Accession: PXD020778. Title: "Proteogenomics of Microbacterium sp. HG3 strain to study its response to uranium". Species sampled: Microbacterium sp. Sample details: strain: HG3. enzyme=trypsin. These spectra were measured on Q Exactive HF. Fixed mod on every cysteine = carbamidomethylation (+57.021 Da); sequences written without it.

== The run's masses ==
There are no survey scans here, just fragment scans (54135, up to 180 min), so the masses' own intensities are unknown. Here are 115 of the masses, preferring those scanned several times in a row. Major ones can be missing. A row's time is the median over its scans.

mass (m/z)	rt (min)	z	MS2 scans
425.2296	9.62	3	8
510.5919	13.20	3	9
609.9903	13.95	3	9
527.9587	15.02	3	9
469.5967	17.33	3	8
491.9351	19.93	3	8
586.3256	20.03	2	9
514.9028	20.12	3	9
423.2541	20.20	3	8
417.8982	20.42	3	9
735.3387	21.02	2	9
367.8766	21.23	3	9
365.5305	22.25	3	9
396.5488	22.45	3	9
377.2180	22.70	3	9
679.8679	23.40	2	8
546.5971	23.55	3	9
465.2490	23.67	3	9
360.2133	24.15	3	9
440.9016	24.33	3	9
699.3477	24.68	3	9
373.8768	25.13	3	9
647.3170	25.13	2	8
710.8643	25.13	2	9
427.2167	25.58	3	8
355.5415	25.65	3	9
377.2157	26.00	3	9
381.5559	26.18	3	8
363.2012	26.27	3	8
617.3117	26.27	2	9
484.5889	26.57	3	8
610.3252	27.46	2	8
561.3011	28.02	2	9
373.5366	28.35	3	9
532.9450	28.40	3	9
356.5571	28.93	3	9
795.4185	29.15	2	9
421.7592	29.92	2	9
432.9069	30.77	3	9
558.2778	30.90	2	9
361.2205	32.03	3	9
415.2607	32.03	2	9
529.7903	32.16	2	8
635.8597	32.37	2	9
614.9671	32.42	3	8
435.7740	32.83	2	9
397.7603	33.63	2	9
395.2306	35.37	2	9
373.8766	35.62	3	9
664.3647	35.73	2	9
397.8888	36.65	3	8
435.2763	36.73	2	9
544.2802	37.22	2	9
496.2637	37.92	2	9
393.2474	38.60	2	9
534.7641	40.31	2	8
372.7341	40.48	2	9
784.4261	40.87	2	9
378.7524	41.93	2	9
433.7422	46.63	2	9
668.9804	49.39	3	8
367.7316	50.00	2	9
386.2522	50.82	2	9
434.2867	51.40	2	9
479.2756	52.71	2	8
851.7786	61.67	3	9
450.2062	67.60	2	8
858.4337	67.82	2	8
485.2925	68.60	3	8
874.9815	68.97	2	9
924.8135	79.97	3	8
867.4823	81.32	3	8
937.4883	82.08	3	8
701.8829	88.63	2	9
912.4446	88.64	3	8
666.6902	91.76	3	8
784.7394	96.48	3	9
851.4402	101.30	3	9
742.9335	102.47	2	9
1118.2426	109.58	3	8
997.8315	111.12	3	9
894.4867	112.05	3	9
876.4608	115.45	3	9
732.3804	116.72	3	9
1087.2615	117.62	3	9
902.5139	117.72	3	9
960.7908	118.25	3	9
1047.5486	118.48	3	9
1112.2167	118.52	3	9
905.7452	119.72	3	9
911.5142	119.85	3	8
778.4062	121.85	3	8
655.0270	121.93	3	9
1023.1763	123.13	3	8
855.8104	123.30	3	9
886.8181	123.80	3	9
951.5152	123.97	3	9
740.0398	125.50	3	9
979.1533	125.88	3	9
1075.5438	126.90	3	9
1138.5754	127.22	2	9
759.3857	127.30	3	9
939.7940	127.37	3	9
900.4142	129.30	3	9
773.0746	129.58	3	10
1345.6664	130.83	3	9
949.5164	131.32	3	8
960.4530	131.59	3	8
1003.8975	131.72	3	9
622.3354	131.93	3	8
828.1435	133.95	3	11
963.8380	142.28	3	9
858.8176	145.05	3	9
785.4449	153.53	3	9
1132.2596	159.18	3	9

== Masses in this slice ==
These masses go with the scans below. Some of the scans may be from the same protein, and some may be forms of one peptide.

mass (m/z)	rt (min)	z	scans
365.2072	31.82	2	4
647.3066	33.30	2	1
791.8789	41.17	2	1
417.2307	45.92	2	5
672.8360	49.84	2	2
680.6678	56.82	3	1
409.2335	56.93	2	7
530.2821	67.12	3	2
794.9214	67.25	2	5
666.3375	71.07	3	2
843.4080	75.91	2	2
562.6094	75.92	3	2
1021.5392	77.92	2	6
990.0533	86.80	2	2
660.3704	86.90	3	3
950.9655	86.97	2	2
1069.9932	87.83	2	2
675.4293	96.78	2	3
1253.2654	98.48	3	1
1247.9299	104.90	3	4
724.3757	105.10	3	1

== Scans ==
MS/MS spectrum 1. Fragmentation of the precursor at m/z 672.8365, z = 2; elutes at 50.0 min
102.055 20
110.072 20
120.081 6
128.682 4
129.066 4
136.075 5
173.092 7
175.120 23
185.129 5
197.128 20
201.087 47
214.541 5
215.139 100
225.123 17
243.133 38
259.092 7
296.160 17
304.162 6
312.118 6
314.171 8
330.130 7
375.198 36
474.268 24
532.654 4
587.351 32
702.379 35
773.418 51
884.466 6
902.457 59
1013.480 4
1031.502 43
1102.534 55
What each peak is: 102.055 is a(1), 173.092 is int(AE-28), 175.120 is y(1), 185.129 is int(LA), 201.087 is int(AE), 215.139 is a(2), 225.123 is b(2)-18, 243.133 is b(2), 259.092 is int(EE), 296.160 is b(3)-18, 304.162 is y(2), 312.118 is int(AEE-18), 314.171 is b(3), 330.130 is int(AEE), 375.198 is y(3), 474.268 is y(4), 587.351 is y(5), 702.379 is y(6), 773.418 is y(7), 902.457 is y(8), 1013.480 is y(9)-18, 1031.502 is y(9), 1102.534 is y(10)
Plausible peptides:
1. ELAEEADLVAER | 0.99

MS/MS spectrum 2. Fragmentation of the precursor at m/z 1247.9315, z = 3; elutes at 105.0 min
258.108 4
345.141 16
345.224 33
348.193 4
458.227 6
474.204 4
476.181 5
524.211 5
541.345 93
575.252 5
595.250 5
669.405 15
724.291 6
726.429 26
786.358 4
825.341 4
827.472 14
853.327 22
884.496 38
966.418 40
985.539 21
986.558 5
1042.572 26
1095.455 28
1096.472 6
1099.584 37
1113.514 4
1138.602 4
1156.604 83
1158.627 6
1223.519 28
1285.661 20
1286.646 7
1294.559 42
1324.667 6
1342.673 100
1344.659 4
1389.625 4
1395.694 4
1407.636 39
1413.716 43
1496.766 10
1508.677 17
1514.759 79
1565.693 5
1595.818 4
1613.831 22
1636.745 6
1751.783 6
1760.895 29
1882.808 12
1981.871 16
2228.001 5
What each peak is: 258.108 is int(EQ), 345.141 is int(TGAD), 345.224 is y(3), 348.193 is int(FVT), 524.211 is b(5), 541.345 is y(5), 595.250 is b(6), 669.405 is y(7), 724.291 is b(7), 726.429 is y(8), 825.341 is a(8), 827.472 is y(9), 853.327 is b(8), 884.496 is y(10), 966.418 is b(9), 985.539 is y(11), 1042.572 is y(12), 1095.455 is b(10), 1099.584 is y(13), 1138.602 is y(14)-18, 1156.604 is y(14), 1223.519 is b(11), 1285.661 is y(15), 1294.559 is b(12), 1324.667 is y(16)-18, 1342.673 is y(16), 1389.625 is b(13)-18, 1395.694 is y(17)-18, 1407.636 is b(13), 1413.716 is y(17), 1496.766 is y(18)-18, 1508.677 is b(14), 1514.759 is y(18), 1565.693 is b(15), 1595.818 is y(19)-18, 1613.831 is y(19), 1636.745 is b(16), 1751.783 is b(17), 1760.895 is y(20), 1882.808 is b(18), 1981.871 is b(19), 2228.001 is b(21)
Plausible peptides:
1. AAEDHAEEIEQALTGADMVFVTAGEGGGTGTGGAPVVAR | 0.99
Source protein: Cell division protein FtsZ (ftsZ, A0ACD4BA80, Microbacterium maritypicum)

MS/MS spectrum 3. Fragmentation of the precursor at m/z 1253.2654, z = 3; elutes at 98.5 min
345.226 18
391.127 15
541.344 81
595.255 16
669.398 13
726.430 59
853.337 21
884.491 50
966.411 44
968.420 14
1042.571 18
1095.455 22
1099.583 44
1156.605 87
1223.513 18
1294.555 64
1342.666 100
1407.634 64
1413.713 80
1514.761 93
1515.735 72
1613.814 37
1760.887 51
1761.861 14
Compared with scan 2, this peptide measures about 16.00 Da heavier. Shared peaks include that scan's y(12), y(13), y(14), y(16), y(17), y(18), y(19) and y(20).
What each peak is: 345.226 is y(3), 391.127 is int(GADM(+15.99)), 541.344 is y(5), 595.255 is b(6), 669.398 is y(7), 726.430 is y(8), 853.337 is b(8), 884.491 is y(10), 966.411 is b(9), 1042.571 is y(12), 1095.455 is b(10), 1099.583 is y(13), 1156.605 is y(14), 1223.513 is b(11), 1294.555 is b(12), 1342.666 is y(16), 1407.634 is b(13), 1413.713 is y(17), 1514.761 is y(18), 1613.814 is y(19), 1760.887 is y(20)
Plausible peptides:
1. AAEDHAEEIEQALTGADM(+15.99)VFVTAGEGGGTGTGGAPVVAR | 0.99
Source protein: Cell division protein FtsZ (ftsZ, A0ACD4BA80, Microbacterium maritypicum)

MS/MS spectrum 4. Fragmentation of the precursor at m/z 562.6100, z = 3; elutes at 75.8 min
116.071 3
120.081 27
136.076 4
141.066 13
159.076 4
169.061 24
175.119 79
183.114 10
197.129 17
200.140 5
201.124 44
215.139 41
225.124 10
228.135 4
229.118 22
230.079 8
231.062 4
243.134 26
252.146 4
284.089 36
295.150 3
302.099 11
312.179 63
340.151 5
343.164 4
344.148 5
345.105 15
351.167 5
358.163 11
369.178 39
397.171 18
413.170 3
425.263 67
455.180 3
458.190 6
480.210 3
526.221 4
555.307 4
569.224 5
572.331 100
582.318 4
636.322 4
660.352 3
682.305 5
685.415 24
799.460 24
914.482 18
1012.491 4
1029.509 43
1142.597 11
What each peak is: 120.081 is F immonium, 159.076 is a(2), 169.061 is b(2)-18, 175.119 is y(1), 200.140 is int(NL-28), 201.124 is int(DL-28), 215.139 is int(LE-28), 225.124 is int(LE-18), 228.135 is int(NL), 229.118 is int(DL), 230.079 is int(DN), 231.062 is int(DD), 243.134 is int(LE), 284.089 is b(3)-18, 295.150 is y(2)-17, 302.099 is b(3), 312.179 is y(2), 340.151 is int(DLE-18), 343.164 is int(DNL), 344.148 is int(LDD), 345.105 is int(DDN), 358.163 is int(DLE), 397.171 is b(4)-18, 425.263 is y(3), 458.190 is int(LDDN), 555.307 is y(4)-17, 572.331 is y(4), 636.322 is y(10)^2, 685.415 is y(5), 799.460 is y(6), 914.482 is y(7), 1012.491 is y(8)-17, 1029.509 is y(8), 1142.597 is y(9)
Plausible peptides:
1. EGDLELDDNLFLHR | 0.99
Source protein: FHA domain-containing protein (F6W70_12145, A0AAD3X150, Microbacterium maritypicum)

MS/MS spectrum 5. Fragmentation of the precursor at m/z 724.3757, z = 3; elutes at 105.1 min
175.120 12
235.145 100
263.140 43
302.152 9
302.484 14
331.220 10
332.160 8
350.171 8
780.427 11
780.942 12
What each peak is: 175.120 is y(1), 235.145 is a(2), 263.140 is b(2), 302.152 is int(PGF), 331.220 is y(2), 332.160 is b(3)-18, 350.171 is b(3), 780.427 is y(14)^2
Plausible peptides:
1. VYSFDPGFIETASALIERR | 0.90

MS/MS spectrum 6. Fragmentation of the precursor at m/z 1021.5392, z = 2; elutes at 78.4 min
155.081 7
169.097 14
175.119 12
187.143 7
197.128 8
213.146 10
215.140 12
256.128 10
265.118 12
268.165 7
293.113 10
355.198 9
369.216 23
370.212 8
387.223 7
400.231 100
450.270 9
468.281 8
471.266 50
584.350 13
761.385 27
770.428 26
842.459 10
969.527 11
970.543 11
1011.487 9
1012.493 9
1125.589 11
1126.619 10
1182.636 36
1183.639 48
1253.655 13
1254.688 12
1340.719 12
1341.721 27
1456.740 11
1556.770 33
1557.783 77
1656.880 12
What each peak is: 155.081 is int(PG), 169.097 is int(AP), 175.119 is y(1), 187.143 is a(2), 197.128 is b(2)-18, 215.140 is b(2), 268.165 is b(3)-18, 369.216 is b(4)-18, 387.223 is b(4), 400.231 is y(4), 468.281 is b(5)-18, 471.266 is y(5), 584.350 is y(6), 770.428 is y(7), 969.527 is y(9), 1182.636 is y(12), 1183.639 is y(12) iso1, 1253.655 is y(13), 1340.719 is y(14), 1556.770 is y(16)
Plausible peptides:
1. LTATVTDSAGGVQAWLAPGAR | 0.99
Source protein: FHA domain-containing protein (F6W70_12145, A0AAD3X150, Microbacterium maritypicum)

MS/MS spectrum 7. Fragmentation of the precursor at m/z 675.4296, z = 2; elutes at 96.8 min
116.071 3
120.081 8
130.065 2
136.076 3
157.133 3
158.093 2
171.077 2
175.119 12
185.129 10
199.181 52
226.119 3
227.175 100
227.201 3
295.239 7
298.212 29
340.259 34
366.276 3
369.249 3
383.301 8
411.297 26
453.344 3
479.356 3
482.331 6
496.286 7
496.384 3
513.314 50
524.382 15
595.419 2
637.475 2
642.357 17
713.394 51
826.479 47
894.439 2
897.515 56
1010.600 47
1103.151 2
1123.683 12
What each peak is: 157.133 is int(LA-28), 158.093 is y(1)-17, 175.119 is y(1), 185.129 is int(LA), 199.181 is a(2), 226.119 is int(PQ), 227.175 is b(2), 298.212 is int(ILA), 340.259 is b(3), 369.249 is int(LALA), 411.297 is int(LILA), 453.344 is b(4), 496.286 is y(4)-17, 496.384 is a(5), 513.314 is y(4), 524.382 is b(5), 642.357 is y(5), 713.394 is y(6), 826.479 is y(7), 897.515 is y(8), 1010.600 is y(9), 1123.683 is y(10)
Plausible peptides:
1. LLILALAEPQLR | 0.99
Source protein: FHA domain-containing protein (F6W70_12145, A0AAD3X150, Microbacterium maritypicum)

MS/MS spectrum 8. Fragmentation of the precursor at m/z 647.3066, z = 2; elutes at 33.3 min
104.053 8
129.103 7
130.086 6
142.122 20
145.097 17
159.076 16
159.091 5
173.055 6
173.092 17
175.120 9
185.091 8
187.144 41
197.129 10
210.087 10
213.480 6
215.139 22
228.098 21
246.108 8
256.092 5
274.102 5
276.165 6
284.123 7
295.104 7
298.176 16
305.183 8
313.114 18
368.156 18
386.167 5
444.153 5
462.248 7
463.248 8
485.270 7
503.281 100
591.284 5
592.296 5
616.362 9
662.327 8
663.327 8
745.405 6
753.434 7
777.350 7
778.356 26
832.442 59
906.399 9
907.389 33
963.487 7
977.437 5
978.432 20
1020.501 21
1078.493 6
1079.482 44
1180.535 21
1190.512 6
What each peak is: 104.053 is M immonium, 129.103 is y(1)-18, 130.086 is y(1)-17, 173.055 is b(2), 246.108 is a(3), 256.092 is b(3)-18, 274.102 is b(3), 305.183 is y(3), 313.114 is b(4)-18, 444.153 is b(5)-18, 485.270 is y(5)-18, 503.281 is y(5), 616.362 is y(6), 745.405 is y(7), 832.442 is y(8), 963.487 is y(9), 1020.501 is y(10)
Plausible peptides:
1. DGTGMSEIPTSAK | 0.99
Source protein: FHA domain-containing protein (F6W70_12145, A0AAD3X150, Microbacterium maritypicum)
Another precursor seems to contribute: ITTAEDAEWTR (2+), giving 175.120 is y(1), 215.139 is b(2), 276.165 is y(2), 462.248 is y(3), 591.284 is y(4), 662.327 is y(5), 777.350 is y(6), 906.399 is y(7), 977.437 is y(8)

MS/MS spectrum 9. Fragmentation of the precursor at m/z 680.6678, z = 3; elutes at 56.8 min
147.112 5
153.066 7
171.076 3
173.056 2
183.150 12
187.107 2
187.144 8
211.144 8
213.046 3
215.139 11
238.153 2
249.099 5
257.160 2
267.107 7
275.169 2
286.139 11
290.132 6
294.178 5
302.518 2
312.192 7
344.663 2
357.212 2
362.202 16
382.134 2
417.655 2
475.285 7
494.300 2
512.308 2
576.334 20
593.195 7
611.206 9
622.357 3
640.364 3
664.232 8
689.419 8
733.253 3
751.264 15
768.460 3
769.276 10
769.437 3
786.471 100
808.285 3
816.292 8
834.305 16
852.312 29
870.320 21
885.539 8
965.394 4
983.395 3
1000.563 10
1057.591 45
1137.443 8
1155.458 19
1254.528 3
What each peak is: 147.112 is y(1), 173.056 is int(DG), 183.150 is int(PL-28), 187.144 is int(TI-28), 211.144 is int(PL), 215.139 is int(TI), 249.099 is b(2)-18, 257.160 is y(2)-18, 267.107 is b(2), 275.169 is y(2), 286.139 is int(IGD), 294.178 is int(PLT-18), 312.192 is int(PLT), 362.202 is y(3), 382.134 is b(3), 475.285 is y(4), 512.308 is int(PLTLS), 576.334 is y(5), 593.195 is b(6)-18, 611.206 is b(6), 640.364 is int(PLTLSQ), 664.232 is b(7)-18, 689.419 is y(6), 751.264 is b(8)-18, 768.460 is y(7)-18, 769.276 is b(8), 769.437 is y(7)-17, 786.471 is y(7), 852.312 is b(9)-18, 870.320 is b(9), 885.539 is y(8), 965.394 is b(10)-18, 983.395 is b(10), 1000.563 is y(9), 1057.591 is y(10), 1137.443 is b(12)-18, 1155.458 is b(12), 1254.528 is b(13)
Plausible peptides:
1. EHDDGGASTIGDVPLTLSQK | 0.99
Source protein: FHA domain-containing protein (F6W70_12145, A0AAD3X150, Microbacterium maritypicum)

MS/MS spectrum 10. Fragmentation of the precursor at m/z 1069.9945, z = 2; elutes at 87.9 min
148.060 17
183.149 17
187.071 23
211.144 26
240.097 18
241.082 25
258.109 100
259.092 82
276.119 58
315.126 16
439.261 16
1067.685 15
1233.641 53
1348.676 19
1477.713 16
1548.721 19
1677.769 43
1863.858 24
What each peak is: 148.060 is y(1), 183.149 is int(LP-28), 187.071 is int(EG), 211.144 is int(LP), 258.109 is y(2)-18, 259.092 is y(2)-17, 276.119 is y(2), 1233.641 is b(12), 1348.676 is b(13), 1477.713 is b(14), 1863.858 is b(18)
Plausible peptides:
1. SDLPLLDTAHAVDEAEGEQE | 0.90
Source protein: a variant or close relative of FHA domain-containing protein (F6W70_12145, A0AAD3X150, Microbacterium maritypicum)

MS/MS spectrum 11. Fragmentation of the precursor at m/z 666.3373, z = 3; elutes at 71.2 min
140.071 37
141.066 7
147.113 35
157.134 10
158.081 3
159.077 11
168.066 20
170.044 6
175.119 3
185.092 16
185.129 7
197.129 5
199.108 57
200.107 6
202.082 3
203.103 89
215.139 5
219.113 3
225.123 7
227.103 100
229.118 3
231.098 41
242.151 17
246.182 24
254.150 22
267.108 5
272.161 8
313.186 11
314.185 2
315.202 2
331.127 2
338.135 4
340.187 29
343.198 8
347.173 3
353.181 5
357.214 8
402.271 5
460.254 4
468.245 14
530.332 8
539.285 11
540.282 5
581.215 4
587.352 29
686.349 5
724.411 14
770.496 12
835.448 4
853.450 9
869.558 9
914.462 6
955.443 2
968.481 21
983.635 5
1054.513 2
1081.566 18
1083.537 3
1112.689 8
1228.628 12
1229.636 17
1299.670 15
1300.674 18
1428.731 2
What each peak is: 147.113 is y(1), 203.103 is a(2), 231.098 is b(2), 246.182 is y(2), 313.186 is int(LQA), 340.187 is int(PEL), 347.173 is int(QAF), 402.271 is y(4), 460.254 is int(LQAF), 468.245 is int(PELQ), 530.332 is y(6), 539.285 is int(PELQA), 587.352 is y(7), 686.349 is int(PELQAF), 724.411 is y(8), 835.448 is y(9)-18, 853.450 is y(9), 968.481 is y(10), 1081.566 is y(11), 1228.628 is y(12), 1229.636 is y(12) iso1, 1299.670 is y(13), 1300.674 is y(13) iso1
Plausible peptides:
1. TEPELQAFLDEHGGAGVVK | 0.99

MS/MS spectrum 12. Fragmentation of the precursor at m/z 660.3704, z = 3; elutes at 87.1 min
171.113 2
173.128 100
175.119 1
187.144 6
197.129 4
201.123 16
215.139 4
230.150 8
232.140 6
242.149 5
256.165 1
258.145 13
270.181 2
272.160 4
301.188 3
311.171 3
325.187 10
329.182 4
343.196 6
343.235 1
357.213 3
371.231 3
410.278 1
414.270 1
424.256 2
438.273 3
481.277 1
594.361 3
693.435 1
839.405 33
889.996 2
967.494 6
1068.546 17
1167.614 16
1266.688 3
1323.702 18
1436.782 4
What each peak is: 171.113 is int(IG), 173.128 is a(2), 175.119 is y(1), 187.144 is int(LT-28), 197.129 is int(LT-18), 201.123 is b(2), 215.139 is int(LT), 230.150 is a(3), 232.140 is y(2), 242.149 is int(IGA), 256.165 is int(GVV), 258.145 is b(3), 270.181 is int(IGV), 272.160 is int(TIG), 301.188 is a(4), 311.171 is b(4)-18, 329.182 is b(4), 343.196 is int(GALT), 357.213 is int(GVVT), 371.231 is int(TIGV), 424.256 is b(5)-18, 839.405 is y(7), 889.996 is y(17)^2, 967.494 is y(8), 1068.546 is y(9), 1167.614 is y(10), 1266.688 is y(11), 1323.702 is y(12), 1436.782 is y(13)
Plausible peptides:
1. SIGALTIGVVTKPFSFEGR | 0.99
Source protein: Cell division protein FtsZ (ftsZ, A0ACD4BA80, Microbacterium maritypicum)

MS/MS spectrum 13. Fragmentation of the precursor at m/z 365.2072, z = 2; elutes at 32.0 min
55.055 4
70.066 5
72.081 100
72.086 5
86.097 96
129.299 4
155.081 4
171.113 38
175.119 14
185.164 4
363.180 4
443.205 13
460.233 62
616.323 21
What each peak is: 70.066 is P immonium, 72.081 is V immonium, 86.097 is L/I immonium, 155.081 is int(PG), 171.113 is b(2), 175.119 is y(1), 363.180 is y(3), 443.205 is y(4)-17, 460.233 is y(4), 616.323 is y(6)
Plausible peptides:
1. IGVPGMR | 0.99
Source protein: FHA domain-containing protein (F6W70_12145, A0AAD3X150, Microbacterium maritypicum)

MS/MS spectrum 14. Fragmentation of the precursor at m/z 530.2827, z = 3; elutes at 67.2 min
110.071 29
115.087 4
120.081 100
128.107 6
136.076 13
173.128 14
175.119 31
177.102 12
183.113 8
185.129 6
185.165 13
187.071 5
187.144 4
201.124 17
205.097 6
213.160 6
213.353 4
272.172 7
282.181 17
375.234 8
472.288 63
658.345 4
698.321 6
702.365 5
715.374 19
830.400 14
What each peak is: 120.081 is F immonium, 173.128 is a(2), 175.119 is y(1), 177.102 is int(GF-28), 183.113 is b(2)-18, 185.129 is int(IA), 185.165 is int(VI-28), 187.071 is int(GE), 201.124 is b(2), 205.097 is int(GF), 213.160 is int(VI), 282.181 is b(3)-18, 375.234 is y(3), 472.288 is y(4), 658.345 is y(6), 715.374 is y(7), 830.400 is y(8)
Plausible peptides:
1. VTVIAAGFDGGEPSLR | 0.90
Source protein: Cell division protein FtsZ (ftsZ, A0ACD4BA80, Microbacterium maritypicum)

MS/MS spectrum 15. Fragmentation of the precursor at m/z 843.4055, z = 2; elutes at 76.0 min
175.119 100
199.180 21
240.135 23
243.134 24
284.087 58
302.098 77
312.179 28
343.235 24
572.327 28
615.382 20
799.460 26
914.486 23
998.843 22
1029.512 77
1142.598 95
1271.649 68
The same neutral mass as scan 4, in a different charge state and at about the same time. Recurring here: scan 4's b(3), y(1), y(2), y(4), y(6), y(7), y(8) and y(9).
What each peak is: 175.119 is y(1), 243.134 is int(LE), 284.087 is b(3)-18, 302.098 is b(3), 312.179 is y(2), 572.327 is y(4), 799.460 is y(6), 914.486 is y(7), 1029.512 is y(8), 1142.598 is y(9), 1271.649 is y(10)
Plausible peptides:
1. EGDLELDDNLFLHR | 0.90
Source protein: FHA domain-containing protein (F6W70_12145, A0AAD3X150, Microbacterium maritypicum)

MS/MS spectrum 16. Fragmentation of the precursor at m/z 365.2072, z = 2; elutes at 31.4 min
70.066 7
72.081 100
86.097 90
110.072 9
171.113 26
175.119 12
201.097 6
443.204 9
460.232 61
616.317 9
Same precursor as scan 13. Shared peaks include that scan's b(2), y(1), y(4) and y(6).
What each peak is: 70.066 is P immonium, 72.081 is V immonium, 86.097 is L/I immonium, 171.113 is b(2), 175.119 is y(1), 443.204 is y(4)-17, 460.232 is y(4), 616.317 is y(6)
Plausible peptides:
1. IGVPGMR | 0.99
Source protein: FHA domain-containing protein (F6W70_12145, A0AAD3X150, Microbacterium maritypicum)

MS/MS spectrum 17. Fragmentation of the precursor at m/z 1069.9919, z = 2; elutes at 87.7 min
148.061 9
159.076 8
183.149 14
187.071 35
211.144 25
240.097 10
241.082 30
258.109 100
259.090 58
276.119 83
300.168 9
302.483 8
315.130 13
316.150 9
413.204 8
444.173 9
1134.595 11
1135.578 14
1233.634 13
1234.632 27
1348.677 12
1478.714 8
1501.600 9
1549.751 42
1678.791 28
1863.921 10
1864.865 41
The same precursor as scan 10 and at about the same time. Shared peaks include scan 10's b(13), y(1) and y(2).
What each peak is: 148.061 is y(1), 159.076 is int(EG-28), 183.149 is int(LP-28), 187.071 is int(EG), 211.144 is int(LP), 258.109 is y(2)-18, 259.090 is y(2)-17, 276.119 is y(2), 315.130 is int(GEQ), 316.150 is b(3), 413.204 is b(4), 444.173 is y(4)-18, 1348.677 is b(13)
Plausible peptides:
1. SDLPLLDTAHAVDEAEGEQE | 0.90
Source protein: a variant or close relative of FHA domain-containing protein (F6W70_12145, A0AAD3X150, Microbacterium maritypicum)

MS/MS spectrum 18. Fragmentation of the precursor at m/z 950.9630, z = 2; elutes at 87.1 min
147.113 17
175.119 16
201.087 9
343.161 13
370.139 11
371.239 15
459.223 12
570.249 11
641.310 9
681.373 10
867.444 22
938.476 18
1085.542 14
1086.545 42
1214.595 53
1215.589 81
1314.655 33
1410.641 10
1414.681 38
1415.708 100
What each peak is: 175.119 is y(1), 343.161 is int(EGGV), 370.139 is b(5)-18, 371.239 is y(3), 570.249 is b(7)-18, 681.373 is y(5), 867.444 is y(7), 938.476 is y(8), 1085.542 is y(9), 1214.595 is y(10), 1414.681 is y(12)
Plausible peptides:
1. SGEGGVTVEFAGEYFPVR | 0.90
Source protein: FHA domain-containing protein (F6W70_12145, A0AAD3X150, Microbacterium maritypicum)

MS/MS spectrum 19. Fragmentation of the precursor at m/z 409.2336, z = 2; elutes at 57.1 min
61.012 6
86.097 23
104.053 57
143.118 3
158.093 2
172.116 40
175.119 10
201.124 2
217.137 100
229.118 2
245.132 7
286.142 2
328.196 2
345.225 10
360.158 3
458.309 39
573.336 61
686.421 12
What each peak is: 86.097 is L/I immonium, 104.053 is M immonium, 158.093 is y(1)-17, 175.119 is y(1), 201.124 is int(ID-28), 217.137 is a(2), 229.118 is int(ID), 245.132 is b(2), 286.142 is int(DLG), 328.196 is y(3)-17, 345.225 is y(3), 360.158 is b(3), 458.309 is y(4), 573.336 is y(5), 686.421 is y(6)
Plausible peptides:
1. MIDLGLR | 0.50
2. MIDIGIR | 0.50
The I/L forms fit the peaks equally well.
Source protein: Cell division protein FtsZ (ftsZ, A0ACD4BA80, Microbacterium maritypicum)

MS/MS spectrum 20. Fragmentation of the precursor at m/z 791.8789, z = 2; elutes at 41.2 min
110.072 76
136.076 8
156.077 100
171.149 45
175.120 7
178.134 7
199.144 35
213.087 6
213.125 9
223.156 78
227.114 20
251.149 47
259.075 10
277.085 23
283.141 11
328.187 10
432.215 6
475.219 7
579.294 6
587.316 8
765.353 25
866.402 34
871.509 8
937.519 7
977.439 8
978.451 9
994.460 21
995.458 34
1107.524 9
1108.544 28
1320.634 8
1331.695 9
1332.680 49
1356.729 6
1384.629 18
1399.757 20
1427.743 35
What each peak is: none
Plausible peptides: unknown

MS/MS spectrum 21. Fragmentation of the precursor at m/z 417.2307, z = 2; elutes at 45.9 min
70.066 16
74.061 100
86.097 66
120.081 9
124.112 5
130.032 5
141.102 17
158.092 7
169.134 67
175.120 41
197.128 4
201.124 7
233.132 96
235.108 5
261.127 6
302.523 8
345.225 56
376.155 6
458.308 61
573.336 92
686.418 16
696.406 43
What each peak is: 86.097 is L/I immonium, 158.092 is y(1)-17, 175.120 is y(1), 197.128 is b(2)-64, 233.132 is a(2), 261.127 is b(2), 345.225 is y(3), 376.155 is b(3), 458.308 is y(4), 573.336 is y(5), 686.418 is y(6)
Plausible peptides:
1. M(+15.99)IDLGLR | 0.50
2. M(+15.99)IDIGIR | 0.50
The I/L forms fit the peaks equally well.
Source protein: Cell division protein FtsZ (ftsZ, A0ACD4BA80, Microbacterium maritypicum)

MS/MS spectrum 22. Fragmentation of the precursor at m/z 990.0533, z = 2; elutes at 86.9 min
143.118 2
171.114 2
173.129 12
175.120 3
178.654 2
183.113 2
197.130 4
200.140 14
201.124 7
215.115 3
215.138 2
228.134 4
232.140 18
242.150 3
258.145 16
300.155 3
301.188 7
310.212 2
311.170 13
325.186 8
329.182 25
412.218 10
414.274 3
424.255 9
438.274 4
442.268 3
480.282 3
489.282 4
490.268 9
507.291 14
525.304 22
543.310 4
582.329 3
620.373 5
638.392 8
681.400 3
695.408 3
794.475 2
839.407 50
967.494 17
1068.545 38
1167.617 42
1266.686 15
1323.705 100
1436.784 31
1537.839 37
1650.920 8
The same neutral mass as scan 12, in a different charge state and at about the same time. Shared peaks include scan 12's y(2), y(7), y(8), y(9), y(10), y(11), y(12) and y(13).
What each peak is: 143.118 is int(IG-28), 171.114 is int(IG), 173.129 is a(2), 175.120 is y(1), 183.113 is b(2)-18, 197.130 is int(LT-18), 201.124 is b(2), 215.115 is y(2)-17, 215.138 is int(LT), 232.140 is y(2), 242.150 is int(IGA), 258.145 is b(3), 301.188 is a(4), 311.170 is b(4)-18, 329.182 is b(4), 424.255 is b(5)-18, 442.268 is b(5), 525.304 is b(6)-18, 543.310 is b(6), 638.392 is b(7)-18, 695.408 is b(8)-18, 794.475 is b(9)-18, 839.407 is y(7), 967.494 is y(8), 1068.545 is y(9), 1167.617 is y(10), 1266.686 is y(11), 1323.705 is y(12), 1436.784 is y(13), 1537.839 is y(14), 1650.920 is y(15)
Plausible peptides:
1. SIGALTIGVVTKPFSFEGR | 0.99
Source protein: Cell division protein FtsZ (ftsZ, A0ACD4BA80, Microbacterium maritypicum)

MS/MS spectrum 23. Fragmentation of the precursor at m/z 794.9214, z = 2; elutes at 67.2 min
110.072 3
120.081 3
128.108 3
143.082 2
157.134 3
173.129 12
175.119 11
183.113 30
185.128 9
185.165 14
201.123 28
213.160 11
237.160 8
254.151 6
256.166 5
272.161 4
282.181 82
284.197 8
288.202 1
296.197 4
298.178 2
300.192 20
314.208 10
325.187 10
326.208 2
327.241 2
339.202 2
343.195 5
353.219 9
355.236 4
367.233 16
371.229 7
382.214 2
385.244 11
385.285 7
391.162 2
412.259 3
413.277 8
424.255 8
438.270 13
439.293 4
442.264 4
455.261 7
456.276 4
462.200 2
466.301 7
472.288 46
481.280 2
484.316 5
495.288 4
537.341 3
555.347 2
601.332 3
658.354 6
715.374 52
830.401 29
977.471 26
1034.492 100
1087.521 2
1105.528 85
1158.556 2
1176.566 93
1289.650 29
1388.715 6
The same neutral mass as scan 14, at another charge and at about the same time. Shared peaks include scan 14's b(2), y(1), y(4), y(6), y(7) and y(8).
What each peak is: 120.081 is F immonium, 143.082 is int(AA), 157.134 is int(IA-28), 173.129 is a(2), 175.119 is y(1), 183.113 is b(2)-18, 185.128 is int(IA), 185.165 is int(VI-28), 201.123 is b(2), 213.160 is int(VI), 256.166 is int(IAA), 282.181 is b(3)-18, 284.197 is int(VIA), 288.202 is y(2), 296.197 is int(TVI-18), 298.178 is int(PSL), 300.192 is b(3), 314.208 is int(TVI), 355.236 is int(VIAA), 385.244 is int(TVIA), 391.162 is int(AGFD), 413.277 is b(4), 455.261 is y(4)-17, 466.301 is b(5)-18, 472.288 is y(4), 484.316 is b(5), 537.341 is b(6)-18, 555.347 is b(6), 601.332 is y(5), 658.354 is y(6), 715.374 is y(7), 830.401 is y(8), 977.471 is y(9), 1034.492 is y(10), 1087.521 is y(11)-18, 1105.528 is y(11), 1158.556 is y(12)-18, 1176.566 is y(12), 1289.650 is y(13), 1388.715 is y(14)
Plausible peptides:
1. VTVIAAGFDGGEPSLR | 0.99
Source protein: Cell division protein FtsZ (ftsZ, A0ACD4BA80, Microbacterium maritypicum)

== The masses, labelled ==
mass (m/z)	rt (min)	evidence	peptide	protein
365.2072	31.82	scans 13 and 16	IGVPGMR	FHA domain-containing protein (A0AAD3X150)
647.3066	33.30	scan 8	DGTGMSEIPTSAK	FHA domain-containing protein (A0AAD3X150)
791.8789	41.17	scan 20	unknown	-
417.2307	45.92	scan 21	M(+15.99)IDLGLR (I or L uncertain)	ftsZ
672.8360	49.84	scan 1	ELAEEADLVAER	-
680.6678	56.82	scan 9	EHDDGGASTIGDVPLTLSQK	FHA domain-containing protein (A0AAD3X150)
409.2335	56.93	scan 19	MIDLGLR (I or L uncertain)	ftsZ
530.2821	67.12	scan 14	VTVIAAGFDGGEPSLR	ftsZ
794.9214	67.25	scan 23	VTVIAAGFDGGEPSLR	ftsZ
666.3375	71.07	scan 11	TEPELQAFLDEHGGAGVVK	-
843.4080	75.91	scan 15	EGDLELDDNLFLHR	FHA domain-containing protein (A0AAD3X150)
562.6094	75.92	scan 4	EGDLELDDNLFLHR	FHA domain-containing protein (A0AAD3X150)
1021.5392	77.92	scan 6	LTATVTDSAGGVQAWLAPGAR	FHA domain-containing protein (A0AAD3X150)
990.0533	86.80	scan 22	SIGALTIGVVTKPFSFEGR	ftsZ
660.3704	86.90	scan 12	SIGALTIGVVTKPFSFEGR	ftsZ
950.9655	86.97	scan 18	SGEGGVTVEFAGEYFPVR	FHA domain-containing protein (A0AAD3X150)
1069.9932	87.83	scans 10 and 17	SDLPLLDTAHAVDEAEGEQE	a variant or close relative of FHA domain-containing protein (A0AAD3X150)
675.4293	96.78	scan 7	LLILALAEPQLR	FHA domain-containing protein (A0AAD3X150)
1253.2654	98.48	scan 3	AAEDHAEEIEQALTGADM(+15.99)VFVTAGEGGGTGTGGAPVVAR	ftsZ
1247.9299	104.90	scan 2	AAEDHAEEIEQALTGADMVFVTAGEGGGTGTGGAPVVAR	ftsZ
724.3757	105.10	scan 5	VYSFDPGFIETASALIERR	-

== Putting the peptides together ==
- Scans 2, 3, 12, 14, 19, 21, 22 and 23: 4 peptides of Cell division protein FtsZ (ftsZ, A0ACD4BA80, Microbacterium maritypicum). These scans cover residues 27-33, 78-116, 120-138 and 305-320 of its 380 residues.
- Scans 4, 6, 7, 8, 9, 10, 13, 15, 16, 17 and 18: 8 peptides of FHA domain-containing protein (F6W70_12145, A0AAD3X150, Microbacterium maritypicum) or of its close relatives.